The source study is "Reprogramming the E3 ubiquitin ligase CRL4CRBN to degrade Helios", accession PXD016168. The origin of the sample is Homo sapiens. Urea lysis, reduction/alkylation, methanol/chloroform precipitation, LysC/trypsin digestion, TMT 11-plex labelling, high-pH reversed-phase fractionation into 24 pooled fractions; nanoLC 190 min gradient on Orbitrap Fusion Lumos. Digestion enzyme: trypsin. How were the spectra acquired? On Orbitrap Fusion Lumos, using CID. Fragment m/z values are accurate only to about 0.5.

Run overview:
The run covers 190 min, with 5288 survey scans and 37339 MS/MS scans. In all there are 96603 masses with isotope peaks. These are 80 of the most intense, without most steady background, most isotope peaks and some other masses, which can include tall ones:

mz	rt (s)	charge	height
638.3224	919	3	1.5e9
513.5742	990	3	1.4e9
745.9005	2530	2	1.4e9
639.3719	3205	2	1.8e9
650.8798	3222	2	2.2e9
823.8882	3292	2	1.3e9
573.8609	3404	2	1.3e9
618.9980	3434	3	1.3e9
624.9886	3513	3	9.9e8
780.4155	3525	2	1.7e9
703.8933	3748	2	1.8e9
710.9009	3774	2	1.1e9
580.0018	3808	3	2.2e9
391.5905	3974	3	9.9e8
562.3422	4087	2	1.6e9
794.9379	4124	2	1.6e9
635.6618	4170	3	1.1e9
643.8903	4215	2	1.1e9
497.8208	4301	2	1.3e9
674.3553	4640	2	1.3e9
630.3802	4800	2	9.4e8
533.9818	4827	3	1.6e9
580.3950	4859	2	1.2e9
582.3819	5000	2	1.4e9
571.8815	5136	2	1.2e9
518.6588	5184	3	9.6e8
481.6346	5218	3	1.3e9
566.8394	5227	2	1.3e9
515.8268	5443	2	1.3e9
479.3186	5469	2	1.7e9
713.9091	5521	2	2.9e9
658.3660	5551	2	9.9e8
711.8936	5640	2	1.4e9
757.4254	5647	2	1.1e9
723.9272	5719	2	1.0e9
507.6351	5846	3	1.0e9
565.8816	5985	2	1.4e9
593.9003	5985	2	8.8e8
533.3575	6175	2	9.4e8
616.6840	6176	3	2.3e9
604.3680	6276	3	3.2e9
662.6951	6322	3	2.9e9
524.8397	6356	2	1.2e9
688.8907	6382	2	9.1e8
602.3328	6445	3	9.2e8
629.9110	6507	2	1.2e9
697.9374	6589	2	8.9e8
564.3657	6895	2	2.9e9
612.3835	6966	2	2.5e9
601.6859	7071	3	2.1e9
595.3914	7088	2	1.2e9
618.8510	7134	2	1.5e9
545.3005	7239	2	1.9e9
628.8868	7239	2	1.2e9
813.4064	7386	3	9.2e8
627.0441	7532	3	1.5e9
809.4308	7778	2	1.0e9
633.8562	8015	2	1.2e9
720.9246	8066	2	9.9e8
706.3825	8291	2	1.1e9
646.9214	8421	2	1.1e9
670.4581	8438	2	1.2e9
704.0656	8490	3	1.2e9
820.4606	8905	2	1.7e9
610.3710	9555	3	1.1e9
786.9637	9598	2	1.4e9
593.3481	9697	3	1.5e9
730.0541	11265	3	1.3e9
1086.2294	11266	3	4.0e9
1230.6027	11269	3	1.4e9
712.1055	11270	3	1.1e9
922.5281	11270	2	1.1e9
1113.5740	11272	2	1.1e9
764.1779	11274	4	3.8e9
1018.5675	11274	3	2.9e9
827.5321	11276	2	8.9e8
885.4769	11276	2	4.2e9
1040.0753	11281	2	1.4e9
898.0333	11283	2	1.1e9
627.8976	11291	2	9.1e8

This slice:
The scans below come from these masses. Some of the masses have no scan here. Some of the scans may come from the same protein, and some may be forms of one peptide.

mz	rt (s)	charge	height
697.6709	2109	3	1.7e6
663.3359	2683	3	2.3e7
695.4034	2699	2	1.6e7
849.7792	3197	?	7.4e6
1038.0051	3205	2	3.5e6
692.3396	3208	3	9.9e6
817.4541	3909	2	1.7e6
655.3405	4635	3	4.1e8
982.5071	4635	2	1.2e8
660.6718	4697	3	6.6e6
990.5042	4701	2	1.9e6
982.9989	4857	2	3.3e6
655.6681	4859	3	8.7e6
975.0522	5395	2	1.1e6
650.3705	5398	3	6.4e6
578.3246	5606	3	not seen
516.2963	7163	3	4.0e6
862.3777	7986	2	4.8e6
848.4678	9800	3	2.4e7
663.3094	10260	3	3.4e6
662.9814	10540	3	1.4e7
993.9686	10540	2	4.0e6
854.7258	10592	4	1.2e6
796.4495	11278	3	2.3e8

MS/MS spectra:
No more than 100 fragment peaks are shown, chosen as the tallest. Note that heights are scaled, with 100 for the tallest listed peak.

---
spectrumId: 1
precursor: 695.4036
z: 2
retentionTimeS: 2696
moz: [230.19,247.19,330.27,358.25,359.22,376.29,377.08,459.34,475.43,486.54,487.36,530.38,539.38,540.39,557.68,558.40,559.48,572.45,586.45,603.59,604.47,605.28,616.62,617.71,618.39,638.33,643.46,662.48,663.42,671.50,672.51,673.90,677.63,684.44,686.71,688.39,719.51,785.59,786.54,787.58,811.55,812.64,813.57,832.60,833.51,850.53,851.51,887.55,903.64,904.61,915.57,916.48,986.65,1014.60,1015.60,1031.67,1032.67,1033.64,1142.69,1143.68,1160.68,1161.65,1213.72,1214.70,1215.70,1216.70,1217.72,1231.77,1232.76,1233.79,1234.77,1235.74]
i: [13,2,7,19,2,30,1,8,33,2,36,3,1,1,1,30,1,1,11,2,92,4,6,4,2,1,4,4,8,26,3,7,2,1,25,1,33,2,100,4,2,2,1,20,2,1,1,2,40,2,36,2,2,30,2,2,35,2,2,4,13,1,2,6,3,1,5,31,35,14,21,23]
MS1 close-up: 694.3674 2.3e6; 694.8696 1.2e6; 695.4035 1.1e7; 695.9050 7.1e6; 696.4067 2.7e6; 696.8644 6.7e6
Peptide: [+229.1629]-QEAIDEVK[+229.1629]
Match probability: 99%
Protein: Rab GTPase-binding effector protein 1 (RABEP1, Q15276)
Identified fragments: a1 330.27, b1 358.25, b1 M+1 359.22, y1 376.29, a2 459.34, y2 475.43, b2 487.36, a3 530.38, b3 558.40, b3 M+1 559.48, y3-H2O 586.45, y3 604.47, y3 M+1 605.28, a4 643.46, b4 671.50, b4 M+1 672.51, parent-H2O++ 686.71, y4 719.51, b5 786.54, b5 M+1 787.58, y5 832.60, y5 M+1 833.51, a6 887.55, y6 903.64, y6 M+1 904.61, b6 915.57, b6 M+1 916.48, a7 986.65, b7 1014.60, y7 1032.67, y7 M+1 1033.64

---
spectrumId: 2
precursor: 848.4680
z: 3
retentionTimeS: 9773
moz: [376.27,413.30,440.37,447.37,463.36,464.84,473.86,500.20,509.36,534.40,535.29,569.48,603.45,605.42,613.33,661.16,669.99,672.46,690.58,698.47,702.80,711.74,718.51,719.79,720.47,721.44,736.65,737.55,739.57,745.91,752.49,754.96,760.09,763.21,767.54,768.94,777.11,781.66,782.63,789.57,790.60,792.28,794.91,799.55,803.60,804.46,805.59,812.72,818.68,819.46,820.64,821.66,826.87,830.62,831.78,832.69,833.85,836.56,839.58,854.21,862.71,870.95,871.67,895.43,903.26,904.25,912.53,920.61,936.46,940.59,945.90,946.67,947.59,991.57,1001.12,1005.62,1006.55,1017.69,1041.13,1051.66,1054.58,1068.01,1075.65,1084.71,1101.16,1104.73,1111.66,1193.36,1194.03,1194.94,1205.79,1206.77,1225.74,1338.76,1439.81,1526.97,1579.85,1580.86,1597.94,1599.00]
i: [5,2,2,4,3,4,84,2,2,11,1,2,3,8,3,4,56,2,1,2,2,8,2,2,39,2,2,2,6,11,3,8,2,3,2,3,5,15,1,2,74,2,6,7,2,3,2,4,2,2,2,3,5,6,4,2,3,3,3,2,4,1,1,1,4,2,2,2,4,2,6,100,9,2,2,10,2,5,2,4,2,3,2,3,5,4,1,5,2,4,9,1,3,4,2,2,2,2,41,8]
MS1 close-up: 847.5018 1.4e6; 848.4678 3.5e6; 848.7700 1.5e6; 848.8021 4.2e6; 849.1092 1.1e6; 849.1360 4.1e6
Peptide: [+229.1629]-PLEGLSNGNNITSAPPFASAK[+229.1629]
Match probability: 99%
Protein: Nuclear pore complex protein Nup50 (NUP50, Q9UKX7)
Identified fragments: y1 376.27, b2 440.37, y2 447.37, y7++ 473.86, y3 534.40, y3 M+1 535.29, b3 569.48, y10++ 603.45, y4 605.42, b11++ 669.99, b12++ 720.47, b5 739.57, y5 752.49, b13-H2O++ 754.96, b14-H2O++ 790.60, b14++ 799.55, y16++ 903.26, y7 946.67, y7 M+1 947.59, b18++ 1005.62, y8 1017.69, b20-H2O++ 1075.65, b20++ 1084.71, y9 1104.73, y10 1205.79, y10 M+1 1206.77, b10 1225.74, b11 1338.76, b13 1526.97, b14 1597.94, b14 M+1 1599.00

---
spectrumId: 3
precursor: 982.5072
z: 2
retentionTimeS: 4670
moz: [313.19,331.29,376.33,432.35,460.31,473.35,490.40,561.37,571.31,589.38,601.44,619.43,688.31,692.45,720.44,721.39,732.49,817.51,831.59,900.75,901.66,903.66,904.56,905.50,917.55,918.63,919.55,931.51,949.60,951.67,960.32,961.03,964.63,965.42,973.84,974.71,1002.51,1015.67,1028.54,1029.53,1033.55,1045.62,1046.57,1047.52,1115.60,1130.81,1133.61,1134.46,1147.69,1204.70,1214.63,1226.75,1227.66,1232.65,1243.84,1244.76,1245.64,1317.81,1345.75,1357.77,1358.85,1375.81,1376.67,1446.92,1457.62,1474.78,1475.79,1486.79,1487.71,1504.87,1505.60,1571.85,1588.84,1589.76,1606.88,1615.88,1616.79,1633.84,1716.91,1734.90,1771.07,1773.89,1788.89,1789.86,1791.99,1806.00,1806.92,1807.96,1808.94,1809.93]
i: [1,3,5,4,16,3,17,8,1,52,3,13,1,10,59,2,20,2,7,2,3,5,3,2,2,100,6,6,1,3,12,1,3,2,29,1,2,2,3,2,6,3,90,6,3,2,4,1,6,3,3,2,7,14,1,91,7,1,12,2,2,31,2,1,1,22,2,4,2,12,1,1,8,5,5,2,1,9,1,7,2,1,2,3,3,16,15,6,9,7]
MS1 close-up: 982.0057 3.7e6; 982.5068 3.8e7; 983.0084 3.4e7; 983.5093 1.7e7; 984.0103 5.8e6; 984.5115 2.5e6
Peptide: [+229.1629]-TEEMPNDSVLENK[+229.1629]
Match probability: 99%
Protein: Nuclear autoantigenic sperm protein (NASP, P49321)
Identified fragments: b1 331.29, y1 376.33, a2 432.35, b2 460.31, y2-NH3 473.35, y2 490.40, a3 561.37, b3 589.38, y3-H2O 601.44, y3 619.43, a4 692.45, b4 720.44, b4 M+1 721.39, y4 732.49, b5 817.51, y5 831.59, y6-H2O 900.75, y6-NH3 901.66, y6 918.63, y6 M+1 919.55, b6 931.51, parent-H2O++ 973.84, y7-H2O 1015.67, b7-H2O 1028.54, y7 1033.55, b7 1046.57, b7 M+1 1047.52, b8-H2O 1115.60, y8-NH3 1130.81, b8 1133.61, b8 M+1 1134.46, y8 1147.69, a9 1204.70, b9-H2O 1214.63, y9-H2O 1226.75, y9-NH3 1227.66, b9 1232.65, y9 1244.76, y9 M+1 1245.64, b10 1345.75, y10-H2O 1357.77, y10 1375.81, y10 M+1 1376.67, b11 1474.78, b11 M+1 1475.79, y11-H2O 1486.79, y11 1504.87, b12 1588.84, b12 M+1 1589.76, y12-H2O 1615.88, y12 1633.84

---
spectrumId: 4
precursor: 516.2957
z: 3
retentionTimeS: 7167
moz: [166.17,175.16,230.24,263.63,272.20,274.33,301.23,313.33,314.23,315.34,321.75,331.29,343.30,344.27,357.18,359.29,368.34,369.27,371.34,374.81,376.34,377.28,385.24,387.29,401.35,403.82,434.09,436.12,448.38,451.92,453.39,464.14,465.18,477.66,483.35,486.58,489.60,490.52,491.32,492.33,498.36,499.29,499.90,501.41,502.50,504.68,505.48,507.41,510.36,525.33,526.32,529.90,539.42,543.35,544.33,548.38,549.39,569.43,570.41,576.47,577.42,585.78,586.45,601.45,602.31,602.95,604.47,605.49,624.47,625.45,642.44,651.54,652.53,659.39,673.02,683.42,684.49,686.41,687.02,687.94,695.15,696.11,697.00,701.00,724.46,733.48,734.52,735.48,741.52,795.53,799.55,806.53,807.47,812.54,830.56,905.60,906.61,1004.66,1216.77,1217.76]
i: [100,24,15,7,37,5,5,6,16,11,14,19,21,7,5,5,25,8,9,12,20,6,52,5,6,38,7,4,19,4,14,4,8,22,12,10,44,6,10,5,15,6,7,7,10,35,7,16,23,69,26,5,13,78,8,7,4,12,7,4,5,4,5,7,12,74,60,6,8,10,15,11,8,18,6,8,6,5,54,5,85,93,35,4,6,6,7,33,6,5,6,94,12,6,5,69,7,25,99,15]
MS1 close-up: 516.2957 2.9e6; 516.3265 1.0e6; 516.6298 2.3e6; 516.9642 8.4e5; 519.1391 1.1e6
Peptide: [+229.1629]-FNLMAVVPDRR
Match probability: 99%
Protein: Ubiquitin carboxyl-terminal hydrolase BAP1 (BAP1, Q92560)
Identified fragments: y2++ 166.17, y1 175.16, y2-NH3 314.23, y5++ 321.75, y2 331.29, y6++ 371.34, b5++ 403.82, b6++ 453.39, b2 491.32, parent-H2O+++ 510.36, y4-H2O 525.33, y4 543.35, y4 M+1 544.33, a3 576.47, b3 604.47, b3 M+1 605.49, y5-H2O 624.47, y5-NH3 625.45, y5 642.44, b10++ 687.02, y6-NH3 724.46, b4 735.48, y6 741.52, y7-NH3 795.53, b5 806.53, b5 M+1 807.47, y7 812.54, b6 905.60, b6 M+1 906.61, b7 1004.66, b9 1216.77, b9 M+1 1217.76

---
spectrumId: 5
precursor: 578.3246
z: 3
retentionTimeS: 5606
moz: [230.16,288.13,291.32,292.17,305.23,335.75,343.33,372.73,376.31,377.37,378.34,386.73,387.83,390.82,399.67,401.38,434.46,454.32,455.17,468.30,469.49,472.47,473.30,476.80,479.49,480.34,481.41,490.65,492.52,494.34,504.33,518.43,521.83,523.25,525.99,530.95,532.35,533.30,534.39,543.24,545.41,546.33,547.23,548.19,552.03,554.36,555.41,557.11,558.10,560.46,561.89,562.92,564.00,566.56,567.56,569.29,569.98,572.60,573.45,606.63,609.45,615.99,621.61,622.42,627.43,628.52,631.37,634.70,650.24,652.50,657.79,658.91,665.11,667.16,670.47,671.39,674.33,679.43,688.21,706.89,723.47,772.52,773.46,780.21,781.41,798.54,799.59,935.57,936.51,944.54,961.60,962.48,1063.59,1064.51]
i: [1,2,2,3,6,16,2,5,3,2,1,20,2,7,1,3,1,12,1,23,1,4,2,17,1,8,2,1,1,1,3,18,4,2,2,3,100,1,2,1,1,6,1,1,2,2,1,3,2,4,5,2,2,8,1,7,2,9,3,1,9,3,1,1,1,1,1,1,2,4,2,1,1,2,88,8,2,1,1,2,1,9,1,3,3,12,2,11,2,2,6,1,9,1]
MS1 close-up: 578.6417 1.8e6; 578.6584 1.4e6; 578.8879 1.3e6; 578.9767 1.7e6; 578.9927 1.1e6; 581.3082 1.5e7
Peptide: [+229.1629]-LHEYYQPTALLR
Match probability: 99%
Protein: Pleckstrin homology domain-containing family M member 1 (PLEKHM1, Q9Y4G2)
Identified fragments: b3++ 305.23, y6++ 335.75, b4++ 386.73, y7-H2O++ 390.82, y3 401.38, y4-H2O 454.32, y4-H2O M+1 455.17, b5++ 468.30, b2 480.34, b6++ 532.35, b3 609.45, y6-H2O 652.50, y6 670.47, y6 M+1 671.39, b4 772.52, b4 M+1 773.46, b11++ 780.21, y7 798.54, y7 M+1 799.59, b5 935.57, b5 M+1 936.51, y8-NH3 944.54, y8 961.60, y8 M+1 962.48, b6 1063.59, b6 M+1 1064.51

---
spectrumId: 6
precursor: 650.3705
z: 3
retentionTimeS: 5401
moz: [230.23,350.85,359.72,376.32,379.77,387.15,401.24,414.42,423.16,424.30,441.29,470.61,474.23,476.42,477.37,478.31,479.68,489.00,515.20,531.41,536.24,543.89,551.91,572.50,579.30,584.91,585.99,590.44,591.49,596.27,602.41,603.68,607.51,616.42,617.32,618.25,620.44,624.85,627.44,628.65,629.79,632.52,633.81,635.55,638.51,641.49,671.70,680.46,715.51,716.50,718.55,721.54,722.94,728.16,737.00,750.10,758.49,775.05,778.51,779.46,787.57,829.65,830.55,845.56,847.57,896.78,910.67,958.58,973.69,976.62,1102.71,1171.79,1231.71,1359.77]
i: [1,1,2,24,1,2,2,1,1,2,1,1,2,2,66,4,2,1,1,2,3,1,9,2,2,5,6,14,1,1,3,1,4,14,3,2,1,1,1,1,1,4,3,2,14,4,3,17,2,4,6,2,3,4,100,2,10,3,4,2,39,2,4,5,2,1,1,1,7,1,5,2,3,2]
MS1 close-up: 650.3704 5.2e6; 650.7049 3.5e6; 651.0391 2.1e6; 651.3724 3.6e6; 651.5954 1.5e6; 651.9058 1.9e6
Peptide: [+229.1629]-SLTNLSQEEQITK[+229.1629]
Match probability: 99%
Protein: tRNA (cytosine(38)-C(5))-methyltransferase (TRDMT1, O14717)
Identified fragments: y1 376.32, y2 477.37, b8++ 551.91, y3-H2O 572.50, y3 590.44, y3 M+1 591.49, b9-H2O++ 607.51, b9++ 616.42, b10++ 680.46, y4 718.55, b11-H2O++ 728.16, b11++ 737.00, b5 758.49, b12-H2O++ 778.51, b12++ 787.57, y5-NH3 830.55, b6 845.56, b7 973.69, y6 976.62, b8 1102.71, b9 1231.71, b10 1359.77

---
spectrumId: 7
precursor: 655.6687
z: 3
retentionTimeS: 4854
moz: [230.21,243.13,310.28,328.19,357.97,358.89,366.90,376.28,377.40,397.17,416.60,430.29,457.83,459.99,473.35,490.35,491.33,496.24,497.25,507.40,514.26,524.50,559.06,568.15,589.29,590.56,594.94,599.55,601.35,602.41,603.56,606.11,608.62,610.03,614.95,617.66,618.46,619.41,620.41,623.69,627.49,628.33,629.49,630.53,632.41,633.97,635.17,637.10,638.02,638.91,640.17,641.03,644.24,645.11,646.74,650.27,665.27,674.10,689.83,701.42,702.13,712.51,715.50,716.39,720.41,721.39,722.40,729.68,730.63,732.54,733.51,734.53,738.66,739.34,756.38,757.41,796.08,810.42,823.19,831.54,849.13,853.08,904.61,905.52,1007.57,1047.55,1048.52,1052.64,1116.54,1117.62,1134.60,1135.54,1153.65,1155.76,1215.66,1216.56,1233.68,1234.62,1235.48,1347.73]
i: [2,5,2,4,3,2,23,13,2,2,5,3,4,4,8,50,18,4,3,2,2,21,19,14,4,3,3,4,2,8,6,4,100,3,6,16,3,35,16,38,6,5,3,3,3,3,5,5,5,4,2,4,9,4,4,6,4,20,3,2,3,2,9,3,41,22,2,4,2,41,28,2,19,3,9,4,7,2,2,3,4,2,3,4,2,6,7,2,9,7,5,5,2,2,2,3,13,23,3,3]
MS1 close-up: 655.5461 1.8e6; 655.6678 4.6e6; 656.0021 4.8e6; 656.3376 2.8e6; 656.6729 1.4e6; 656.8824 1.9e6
Relative to scan 3, this peptide measures about 0.98 Da heavier. The peaks in common include that scan's b3, b4, y1, y2, y3, y4 and y5.
Peptide: [+229.1629]-TEEMPN[+0.9840]DSVLENK[+229.1629]
Match probability: 95%
Protein: Nuclear autoantigenic sperm protein (NASP, P49321)
Identified fragments: y4++ 366.90, y1 376.28, y1 M+1 377.40, y6++ 459.99, y2-NH3 473.35, y2 490.35, y2 M+1 491.33, b7++ 524.50, b8-H2O++ 559.06, b8++ 568.15, b3 589.29, y3-NH3 602.41, b9-H2O++ 608.62, b9++ 617.66, y3 619.41, y3 M+1 620.41, y9++ 623.69, b10++ 674.10, y4-NH3 715.50, y4-NH3 M+1 716.39, b4 720.41, b4 M+1 721.39, y4 732.54, b11++ 738.66, y5 831.54, b7 1047.55, b8-H2O 1116.54, b8-H2O M+1 1117.62, b8 1134.60, b8 M+1 1135.54, b9 1233.68

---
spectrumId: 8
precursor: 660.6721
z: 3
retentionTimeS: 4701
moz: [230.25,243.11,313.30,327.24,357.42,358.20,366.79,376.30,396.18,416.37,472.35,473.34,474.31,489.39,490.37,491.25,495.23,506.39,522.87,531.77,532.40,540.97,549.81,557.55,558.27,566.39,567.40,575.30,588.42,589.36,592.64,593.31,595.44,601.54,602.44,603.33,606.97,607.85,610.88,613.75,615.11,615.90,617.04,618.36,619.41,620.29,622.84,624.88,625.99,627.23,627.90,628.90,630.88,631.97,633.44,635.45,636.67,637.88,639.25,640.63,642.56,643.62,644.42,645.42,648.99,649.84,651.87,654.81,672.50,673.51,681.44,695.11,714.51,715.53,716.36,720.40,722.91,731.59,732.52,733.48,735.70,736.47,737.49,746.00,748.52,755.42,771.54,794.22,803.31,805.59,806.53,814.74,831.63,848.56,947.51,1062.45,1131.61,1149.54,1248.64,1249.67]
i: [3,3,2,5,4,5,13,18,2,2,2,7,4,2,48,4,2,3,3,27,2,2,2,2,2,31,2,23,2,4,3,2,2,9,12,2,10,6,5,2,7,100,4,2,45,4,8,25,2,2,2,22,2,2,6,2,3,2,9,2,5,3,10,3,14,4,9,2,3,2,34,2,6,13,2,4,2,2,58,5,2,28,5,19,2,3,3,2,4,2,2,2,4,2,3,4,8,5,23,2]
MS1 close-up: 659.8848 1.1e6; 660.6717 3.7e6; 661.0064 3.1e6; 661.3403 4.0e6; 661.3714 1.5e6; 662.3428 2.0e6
Against scan 3, the neutral mass is about 15.99 Da heavier. Recurring here: scan 3's b3, y1, y2, y3, y4 and y5. Moved by the same mass: that scan's b4 to 736.47, b6 to 947.51, b7 to 1062.45, b8 to 1149.54, b9 to 1248.64.
Peptide: [+229.1629]-TEEM[+15.9949]PNDSVLENK[+229.1629]
Match probability: 99%
Protein: Nuclear autoantigenic sperm protein (NASP, P49321)
Identified fragments: y4++ 366.79, y1 376.30, y5++ 416.37, y2-NH3 473.34, y2 490.37, y2 M+1 491.25, b7++ 531.77, b8-H2O++ 566.39, b8++ 575.30, b3 589.36, y3-NH3 602.44, y3-NH3 M+1 603.33, b9-H2O++ 615.90, y3 619.41, y3 M+1 620.29, y9++ 622.84, b9++ 624.88, b10++ 681.44, y4-H2O 714.51, y4-NH3 715.53, y4-NH3 M+1 716.36, y4 732.52, y4 M+1 733.48, b4 736.47, b4 M+1 737.49, b11++ 746.00, y5 831.63, b6 947.51, b7 1062.45, b8-H2O 1131.61, b8 1149.54, b9 1248.64, b9 M+1 1249.67

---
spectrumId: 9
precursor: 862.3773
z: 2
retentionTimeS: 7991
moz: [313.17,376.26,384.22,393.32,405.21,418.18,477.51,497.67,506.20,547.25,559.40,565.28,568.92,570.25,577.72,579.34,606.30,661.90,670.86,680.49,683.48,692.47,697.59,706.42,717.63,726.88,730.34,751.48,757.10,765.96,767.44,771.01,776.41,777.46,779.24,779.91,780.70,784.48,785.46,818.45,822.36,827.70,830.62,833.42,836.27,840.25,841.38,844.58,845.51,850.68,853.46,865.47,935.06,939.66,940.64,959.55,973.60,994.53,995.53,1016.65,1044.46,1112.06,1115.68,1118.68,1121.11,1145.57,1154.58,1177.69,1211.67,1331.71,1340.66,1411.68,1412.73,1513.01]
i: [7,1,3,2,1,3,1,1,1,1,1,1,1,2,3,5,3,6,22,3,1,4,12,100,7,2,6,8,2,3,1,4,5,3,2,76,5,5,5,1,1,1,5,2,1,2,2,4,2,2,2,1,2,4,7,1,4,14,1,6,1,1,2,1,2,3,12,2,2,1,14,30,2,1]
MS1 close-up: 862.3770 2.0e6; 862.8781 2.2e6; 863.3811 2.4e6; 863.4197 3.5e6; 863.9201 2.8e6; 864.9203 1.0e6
Peptide: [+229.1629]-YGETANEC[+57.0215]GEAFF
Match probability: 99%
Protein: Nuclear autoantigenic sperm protein (NASP, P49321)
Identified fragments: y2 313.17, y3 384.22, y5 570.25, b3 579.34, b4 680.49, y6 730.34, b5 751.48, b6 865.47, y8 973.60, b7 994.53, b7 M+1 995.53, y10 1145.57, b8 1154.58, b10 1340.66, b11 1411.68, b11 M+1 1412.73

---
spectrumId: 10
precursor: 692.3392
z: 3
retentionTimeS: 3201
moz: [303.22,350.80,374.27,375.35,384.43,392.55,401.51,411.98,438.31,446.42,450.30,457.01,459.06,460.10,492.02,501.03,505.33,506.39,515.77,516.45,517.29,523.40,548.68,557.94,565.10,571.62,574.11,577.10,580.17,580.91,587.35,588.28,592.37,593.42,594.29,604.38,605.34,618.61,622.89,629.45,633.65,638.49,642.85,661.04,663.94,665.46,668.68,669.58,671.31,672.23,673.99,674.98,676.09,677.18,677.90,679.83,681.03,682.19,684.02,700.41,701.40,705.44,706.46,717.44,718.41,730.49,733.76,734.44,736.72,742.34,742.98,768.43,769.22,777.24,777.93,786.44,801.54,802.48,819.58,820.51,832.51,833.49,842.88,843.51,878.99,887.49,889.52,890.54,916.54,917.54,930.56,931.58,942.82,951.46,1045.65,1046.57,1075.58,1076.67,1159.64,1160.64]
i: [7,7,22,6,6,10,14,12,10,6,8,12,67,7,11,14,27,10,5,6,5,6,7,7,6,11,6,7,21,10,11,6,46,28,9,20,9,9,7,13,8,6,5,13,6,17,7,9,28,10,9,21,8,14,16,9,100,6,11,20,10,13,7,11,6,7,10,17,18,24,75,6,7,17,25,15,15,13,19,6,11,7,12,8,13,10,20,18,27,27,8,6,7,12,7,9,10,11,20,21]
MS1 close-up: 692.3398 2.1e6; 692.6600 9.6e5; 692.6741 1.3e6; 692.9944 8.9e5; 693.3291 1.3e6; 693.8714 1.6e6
Peptide: [+229.1629]-ENNLTEDNPNLSMAQR
Match probability: 99%
Protein: Sentrin-specific protease 7 (SENP7, Q9BQF6)
Identified fragments: y2 303.22, y3 374.27, y3 M+1 375.35, y8++ 459.06, y4 505.33, y4 M+1 506.39, y9++ 515.77, b3 587.35, y5 592.37, b4 700.41, b4 M+1 701.40, y6 705.44, y6 M+1 706.46, b11++ 742.34, b5 801.54, y7 819.58, y7 M+1 820.51, y8 916.54, b6 930.56, b7 1045.65, b8 1159.64

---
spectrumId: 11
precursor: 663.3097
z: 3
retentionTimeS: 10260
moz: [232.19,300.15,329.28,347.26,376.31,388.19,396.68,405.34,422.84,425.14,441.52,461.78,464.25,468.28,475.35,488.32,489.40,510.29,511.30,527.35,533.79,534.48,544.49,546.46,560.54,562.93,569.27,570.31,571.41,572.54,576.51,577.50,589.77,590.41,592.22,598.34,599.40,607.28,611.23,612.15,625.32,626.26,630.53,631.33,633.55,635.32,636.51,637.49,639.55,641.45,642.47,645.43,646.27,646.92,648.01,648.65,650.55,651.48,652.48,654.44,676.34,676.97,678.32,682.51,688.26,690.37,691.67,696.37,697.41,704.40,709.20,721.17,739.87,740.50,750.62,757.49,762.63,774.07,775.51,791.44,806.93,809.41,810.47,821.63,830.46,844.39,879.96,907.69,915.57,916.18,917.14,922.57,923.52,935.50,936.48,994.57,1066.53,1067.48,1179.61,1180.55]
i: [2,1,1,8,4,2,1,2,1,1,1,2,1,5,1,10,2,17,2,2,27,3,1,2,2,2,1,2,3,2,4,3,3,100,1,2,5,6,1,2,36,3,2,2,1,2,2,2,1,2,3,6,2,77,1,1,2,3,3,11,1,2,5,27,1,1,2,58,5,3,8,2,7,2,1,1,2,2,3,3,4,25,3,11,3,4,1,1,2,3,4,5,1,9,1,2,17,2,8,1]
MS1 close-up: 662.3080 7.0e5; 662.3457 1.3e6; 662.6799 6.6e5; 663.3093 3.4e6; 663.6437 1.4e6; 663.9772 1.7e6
Peptide: [+229.1629]-MVEDAC[+57.0215]MLLADYN[+0.9840]GR
Match probability: 95%
Protein: Regulation of nuclear pre-mRNA domain-containing protein 1A (RPRD1A, Q96P16)
Identified fragments: y2 232.19, y3 347.26, y7++ 405.34, y8++ 461.78, y4 510.29, y4 M+1 511.30, b7++ 533.79, b3-H2O 571.41, b8++ 590.41, y5 625.32, y5 M+1 626.26, b9++ 646.92, y6-H2O 678.32, b10++ 682.51, y6 696.37, y6 M+1 697.41, b4 704.40, b11++ 739.87, b5 775.51, y7-H2O 791.44, y7 809.41, y7 M+1 810.47, b12++ 821.63, y8 922.57, y8 M+1 923.52, b6 935.50, b6 M+1 936.48, b7 1066.53, b7 M+1 1067.48, b8 1179.61, b8 M+1 1180.55

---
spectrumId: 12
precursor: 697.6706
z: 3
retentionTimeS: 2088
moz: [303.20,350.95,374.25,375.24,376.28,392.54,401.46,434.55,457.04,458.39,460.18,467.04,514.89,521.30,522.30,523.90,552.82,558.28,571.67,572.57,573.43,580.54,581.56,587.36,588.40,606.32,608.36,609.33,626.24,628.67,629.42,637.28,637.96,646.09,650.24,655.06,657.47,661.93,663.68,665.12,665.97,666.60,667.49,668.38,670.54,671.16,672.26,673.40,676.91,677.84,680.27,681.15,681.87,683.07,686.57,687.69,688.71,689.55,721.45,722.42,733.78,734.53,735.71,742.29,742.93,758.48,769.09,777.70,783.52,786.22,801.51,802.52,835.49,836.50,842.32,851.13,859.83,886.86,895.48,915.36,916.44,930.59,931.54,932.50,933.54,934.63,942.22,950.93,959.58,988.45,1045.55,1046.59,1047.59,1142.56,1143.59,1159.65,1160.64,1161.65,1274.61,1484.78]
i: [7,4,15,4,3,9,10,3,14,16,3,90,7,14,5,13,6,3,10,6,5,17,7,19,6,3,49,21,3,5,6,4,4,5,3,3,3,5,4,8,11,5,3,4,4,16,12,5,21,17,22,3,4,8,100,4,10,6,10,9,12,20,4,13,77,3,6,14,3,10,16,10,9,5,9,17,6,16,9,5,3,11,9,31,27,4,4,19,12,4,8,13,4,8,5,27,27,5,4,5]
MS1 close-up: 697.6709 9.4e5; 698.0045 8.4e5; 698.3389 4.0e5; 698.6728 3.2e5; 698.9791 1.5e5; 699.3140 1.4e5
Against scan 10, the neutral mass is about 15.99 Da heavier. Recurring here: scan 10's b3, b5, b6, b7, b8, b11++, y2 and y3. Moved by the same mass: scan 10's y4 to 521.30, y5 to 608.36, y6 to 721.45, y7 to 835.49, y8 to 932.50.
Peptide: [+229.1629]-ENNLTEDNPNLSM[+15.9949]AQR
Match probability: 99%
Protein: Sentrin-specific protease 7 (SENP7, Q9BQF6)
Identified fragments: y2 303.20, y3 374.25, y3 M+1 375.24, b5++ 401.46, y8++ 467.04, y4 521.30, y4 M+1 522.30, y9++ 523.90, b8++ 580.54, b3 587.36, b3 M+1 588.40, y5 608.36, y5 M+1 609.33, y11++ 646.09, b10-H2O++ 676.91, y6 721.45, b11++ 742.29, b5-H2O 783.52, b12++ 786.22, b5 801.51, b5 M+1 802.52, y7 835.49, y7 M+1 836.50, b6 930.59, y8 932.50, b7 1045.55, y9 1046.59, y9 M+1 1047.59, b8-NH3 1142.56, b8 1159.65

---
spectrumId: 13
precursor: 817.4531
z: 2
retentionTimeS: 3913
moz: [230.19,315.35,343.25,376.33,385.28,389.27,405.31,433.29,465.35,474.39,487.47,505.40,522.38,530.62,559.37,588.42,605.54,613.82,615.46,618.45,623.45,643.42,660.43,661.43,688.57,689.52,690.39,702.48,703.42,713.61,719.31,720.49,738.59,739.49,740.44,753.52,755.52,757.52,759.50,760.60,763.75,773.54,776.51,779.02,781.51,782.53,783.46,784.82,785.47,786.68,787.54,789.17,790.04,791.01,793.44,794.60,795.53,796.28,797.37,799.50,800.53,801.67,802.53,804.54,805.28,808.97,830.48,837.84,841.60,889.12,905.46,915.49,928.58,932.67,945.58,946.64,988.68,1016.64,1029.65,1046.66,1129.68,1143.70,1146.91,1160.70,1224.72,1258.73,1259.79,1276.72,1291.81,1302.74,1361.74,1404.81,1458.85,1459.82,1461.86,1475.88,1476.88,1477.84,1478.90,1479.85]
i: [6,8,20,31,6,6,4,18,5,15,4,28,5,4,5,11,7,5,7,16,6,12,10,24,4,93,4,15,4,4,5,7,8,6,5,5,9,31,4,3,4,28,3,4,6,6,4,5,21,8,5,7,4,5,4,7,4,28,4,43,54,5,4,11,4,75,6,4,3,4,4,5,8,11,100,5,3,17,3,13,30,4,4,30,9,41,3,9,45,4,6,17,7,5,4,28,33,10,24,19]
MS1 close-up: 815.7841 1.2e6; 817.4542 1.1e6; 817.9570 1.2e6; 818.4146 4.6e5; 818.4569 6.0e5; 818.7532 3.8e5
Peptide: [+229.1629]-IMNNQDAIEK[+229.1629]
Match probability: 99%
Protein: F-box only protein 11 (FBXO11, Q86XK2)
Identified fragments: a1 315.35, b1 343.25, y1 376.33, b2 474.39, y2-H2O 487.47, y2 505.40, b3 588.42, y3 618.45, y4 689.52, y4 M+1 690.39, b4 702.48, b4 M+1 703.42, y5 804.54, b5 830.48, y6-NH3 915.49, b6-NH3 928.58, y6 932.67, b6 945.58, b6 M+1 946.64, b7 1016.64, y7-NH3 1029.65, y7 1046.66, b8 1129.68, y8-NH3 1143.70, y8 1160.70, b9 1258.73, b9 M+1 1259.79, y9 1291.81

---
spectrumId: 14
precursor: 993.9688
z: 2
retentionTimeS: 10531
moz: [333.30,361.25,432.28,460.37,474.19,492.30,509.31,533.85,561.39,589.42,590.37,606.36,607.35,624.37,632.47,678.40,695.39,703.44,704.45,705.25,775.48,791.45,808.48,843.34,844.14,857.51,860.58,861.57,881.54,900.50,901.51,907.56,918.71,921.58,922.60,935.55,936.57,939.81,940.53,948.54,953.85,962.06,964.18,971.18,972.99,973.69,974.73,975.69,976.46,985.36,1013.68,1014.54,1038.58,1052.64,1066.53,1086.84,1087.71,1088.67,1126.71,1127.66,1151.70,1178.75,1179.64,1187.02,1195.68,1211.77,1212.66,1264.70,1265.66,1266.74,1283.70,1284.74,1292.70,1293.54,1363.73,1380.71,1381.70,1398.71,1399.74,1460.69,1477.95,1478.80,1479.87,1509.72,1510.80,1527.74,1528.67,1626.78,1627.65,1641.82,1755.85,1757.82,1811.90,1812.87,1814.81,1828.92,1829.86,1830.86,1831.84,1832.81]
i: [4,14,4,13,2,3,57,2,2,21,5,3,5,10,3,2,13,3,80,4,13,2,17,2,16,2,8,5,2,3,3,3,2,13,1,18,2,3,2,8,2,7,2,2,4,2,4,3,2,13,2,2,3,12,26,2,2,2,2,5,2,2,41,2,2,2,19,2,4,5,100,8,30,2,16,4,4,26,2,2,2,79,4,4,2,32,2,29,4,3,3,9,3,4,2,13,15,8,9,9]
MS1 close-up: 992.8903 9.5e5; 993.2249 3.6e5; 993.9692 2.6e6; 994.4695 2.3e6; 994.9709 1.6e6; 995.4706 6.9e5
Against scan 11, this peptide measures about 0.98 Da lighter. Shared peaks include scan 11's b4, b5, b6, b7 and b8.
Peptide: [+229.1629]-MVEDAC[+57.0215]MLLADYNGR
Match probability: 99%
Protein: Regulation of nuclear pre-mRNA domain-containing protein 1A (RPRD1A, Q96P16)
Identified fragments: a1 333.30, b1 361.25, a2 432.28, b2 460.37, y4-NH3 492.30, y4 509.31, a3 561.39, b3 589.42, b3 M+1 590.37, y5-H2O 606.36, y5-NH3 607.35, y5 624.37, y6 695.39, b4 704.45, b5 775.48, y7-NH3 791.45, y7 808.48, a6 907.56, y8 921.58, y8 M+1 922.60, b6 935.55, b6 M+1 936.57, parent-H2O++ 985.36, a7 1038.58, y9 1052.64, b7 1066.53, a8 1151.70, b8 1179.64, y10 1212.66, a9 1264.70, y11-H2O 1265.66, y11-NH3 1266.74, y11 1283.70, y11 M+1 1284.74, b9 1292.70, b9 M+1 1293.54, b10 1363.73, y12-H2O 1380.71, y12-NH3 1381.70, y12 1398.71, y12 M+1 1399.74, b11 1478.80, b11 M+1 1479.87, y13-H2O 1509.72, y13 1527.74, y13 M+1 1528.67, y14 1626.78, y14 M+1 1627.65, b12 1641.82, b13 1755.85, b14 1812.87

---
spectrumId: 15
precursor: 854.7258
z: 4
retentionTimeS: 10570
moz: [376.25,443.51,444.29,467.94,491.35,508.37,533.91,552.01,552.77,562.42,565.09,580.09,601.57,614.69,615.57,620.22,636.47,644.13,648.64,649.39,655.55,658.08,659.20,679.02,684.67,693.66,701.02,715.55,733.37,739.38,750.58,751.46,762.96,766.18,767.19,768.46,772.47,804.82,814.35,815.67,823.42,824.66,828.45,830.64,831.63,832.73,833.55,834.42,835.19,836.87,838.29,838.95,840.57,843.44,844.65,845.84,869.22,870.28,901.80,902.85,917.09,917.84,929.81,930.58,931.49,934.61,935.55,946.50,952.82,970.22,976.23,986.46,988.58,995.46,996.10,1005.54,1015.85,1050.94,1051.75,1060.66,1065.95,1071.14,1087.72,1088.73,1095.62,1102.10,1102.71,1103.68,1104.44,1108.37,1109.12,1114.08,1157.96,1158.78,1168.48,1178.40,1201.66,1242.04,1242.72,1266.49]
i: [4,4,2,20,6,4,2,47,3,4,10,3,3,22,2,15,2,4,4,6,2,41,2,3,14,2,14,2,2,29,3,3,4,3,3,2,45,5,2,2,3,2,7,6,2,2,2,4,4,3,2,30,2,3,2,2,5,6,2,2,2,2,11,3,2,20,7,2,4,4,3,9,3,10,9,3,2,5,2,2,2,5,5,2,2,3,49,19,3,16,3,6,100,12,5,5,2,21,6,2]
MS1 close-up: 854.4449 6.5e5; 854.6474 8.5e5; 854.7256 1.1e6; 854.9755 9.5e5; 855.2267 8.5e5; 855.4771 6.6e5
Peptide: [+229.1629]-TATAAVAAELVSADK[+229.1629]IEDVPAPSTSADK[+229.1629]
Match probability: 99%
Protein: Nuclear autoantigenic sperm protein (NASP, P49321)
Identified fragments: y1 376.25, y7++ 467.94, y2 491.35, y9++ 552.01, y3 562.42, b10++ 565.09, y4 649.39, b12++ 658.08, b15++ 929.81, y7 934.61, y7 M+1 935.55, b16++ 986.46, y8 1005.54, y9 1102.71, y9 M+1 1103.68, b18++ 1108.37, b19++ 1157.96, y10 1201.66, b21++ 1242.04

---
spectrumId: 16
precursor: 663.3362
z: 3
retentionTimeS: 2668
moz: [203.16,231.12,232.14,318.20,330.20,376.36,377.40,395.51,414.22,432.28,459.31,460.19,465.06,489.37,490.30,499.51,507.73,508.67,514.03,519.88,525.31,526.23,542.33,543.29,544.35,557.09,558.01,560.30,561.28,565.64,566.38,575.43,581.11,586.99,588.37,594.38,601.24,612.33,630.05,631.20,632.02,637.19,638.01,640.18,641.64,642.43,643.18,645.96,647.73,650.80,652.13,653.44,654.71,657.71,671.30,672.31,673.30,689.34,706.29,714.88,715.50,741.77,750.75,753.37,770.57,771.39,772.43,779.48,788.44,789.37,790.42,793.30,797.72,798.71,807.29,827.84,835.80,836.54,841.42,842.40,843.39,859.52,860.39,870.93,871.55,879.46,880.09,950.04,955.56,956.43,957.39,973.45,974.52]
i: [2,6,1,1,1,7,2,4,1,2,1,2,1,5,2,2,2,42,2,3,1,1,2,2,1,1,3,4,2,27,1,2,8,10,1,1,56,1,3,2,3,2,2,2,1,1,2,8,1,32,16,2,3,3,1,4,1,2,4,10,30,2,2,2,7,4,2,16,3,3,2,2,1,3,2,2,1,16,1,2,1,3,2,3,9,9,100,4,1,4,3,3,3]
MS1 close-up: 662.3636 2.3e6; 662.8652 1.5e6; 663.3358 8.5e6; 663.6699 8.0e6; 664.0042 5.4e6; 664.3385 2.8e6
Peptide: TESNQEVANPEHYIK[+229.1629]
Match probability: 99%
Protein: Eukaryotic translation initiation factor 4E (EIF4E, P06730)
Identified fragments: b2 231.12, y1 376.36, y1 M+1 377.40, y2 489.37, y2 M+1 490.30, y6++ 508.67, b5 560.30, b5 M+1 561.28, y7++ 565.64, y13+++ 586.99, y8++ 601.24, y9++ 650.80, b6-NH3 672.31, b6-NH3 M+1 673.30, b6 689.34, y10++ 714.88, b7 788.44, b8-NH3 842.40, b8-NH3 M+1 843.39, b8 859.52, y13++ 879.46, b9-NH3 956.43, b9 973.45

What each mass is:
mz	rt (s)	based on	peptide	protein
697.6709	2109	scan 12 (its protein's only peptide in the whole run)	[+229.1629]-ENNLTEDNPNLSM[+15.9949]AQR	SENP7 (rests on one peptide)
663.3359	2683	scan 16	TESNQEVANPEHYIK[+229.1629]	EIF4E
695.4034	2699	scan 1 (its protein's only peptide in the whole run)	[+229.1629]-QEAIDEVK[+229.1629]	RABEP1 (rests on one peptide)
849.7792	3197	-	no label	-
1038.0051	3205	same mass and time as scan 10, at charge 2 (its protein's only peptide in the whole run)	[+229.1629]-ENNLTEDNPNLSMAQR	SENP7 (rests on one peptide)
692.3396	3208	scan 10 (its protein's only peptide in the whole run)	[+229.1629]-ENNLTEDNPNLSMAQR	SENP7 (rests on one peptide)
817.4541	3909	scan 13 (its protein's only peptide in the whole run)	[+229.1629]-IMNNQDAIEK[+229.1629]	FBXO11 (rests on one peptide)
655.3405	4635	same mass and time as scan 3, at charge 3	[+229.1629]-TEEMPNDSVLENK[+229.1629]	NASP
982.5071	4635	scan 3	[+229.1629]-TEEMPNDSVLENK[+229.1629]	NASP
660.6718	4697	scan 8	[+229.1629]-TEEM[+15.9949]PNDSVLENK[+229.1629]	NASP
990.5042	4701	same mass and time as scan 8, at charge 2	[+229.1629]-TEEM[+15.9949]PNDSVLENK[+229.1629]	NASP
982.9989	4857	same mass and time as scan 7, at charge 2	[+229.1629]-TEEMPN[+0.9840]DSVLENK[+229.1629]	NASP
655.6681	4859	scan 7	[+229.1629]-TEEMPN[+0.9840]DSVLENK[+229.1629]	NASP
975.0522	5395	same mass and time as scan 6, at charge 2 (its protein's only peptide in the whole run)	[+229.1629]-SLTNLSQEEQITK[+229.1629]	TRDMT1 (rests on one peptide)
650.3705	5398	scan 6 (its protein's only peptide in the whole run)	[+229.1629]-SLTNLSQEEQITK[+229.1629]	TRDMT1 (rests on one peptide)
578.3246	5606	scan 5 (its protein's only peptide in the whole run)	[+229.1629]-LHEYYQPTALLR	PLEKHM1 (rests on one peptide)
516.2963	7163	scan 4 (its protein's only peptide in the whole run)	[+229.1629]-FNLMAVVPDRR	BAP1 (rests on one peptide)
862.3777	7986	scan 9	[+229.1629]-YGETANEC[+57.0215]GEAFF	NASP
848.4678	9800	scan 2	[+229.1629]-PLEGLSNGNNITSAPPFASAK[+229.1629]	NUP50
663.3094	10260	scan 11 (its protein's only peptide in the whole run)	[+229.1629]-MVEDAC[+57.0215]MLLADYN[+0.9840]GR	RPRD1A (rests on one peptide)
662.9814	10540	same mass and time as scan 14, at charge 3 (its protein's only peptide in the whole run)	[+229.1629]-MVEDAC[+57.0215]MLLADYNGR	RPRD1A (rests on one peptide)
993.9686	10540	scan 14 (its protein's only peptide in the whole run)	[+229.1629]-MVEDAC[+57.0215]MLLADYNGR	RPRD1A (rests on one peptide)
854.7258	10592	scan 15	[+229.1629]-TATAAVAAELVSADK[+229.1629]IEDVPAPSTSADK[+229.1629]	NASP
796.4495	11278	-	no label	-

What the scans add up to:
- Scans 3, 7, 8, 9 and 15: 3 peptides of Nuclear autoantigenic sperm protein (NASP, P49321). These scans cover residues 6-33, 77-89 and 490-502 of its 788 residues.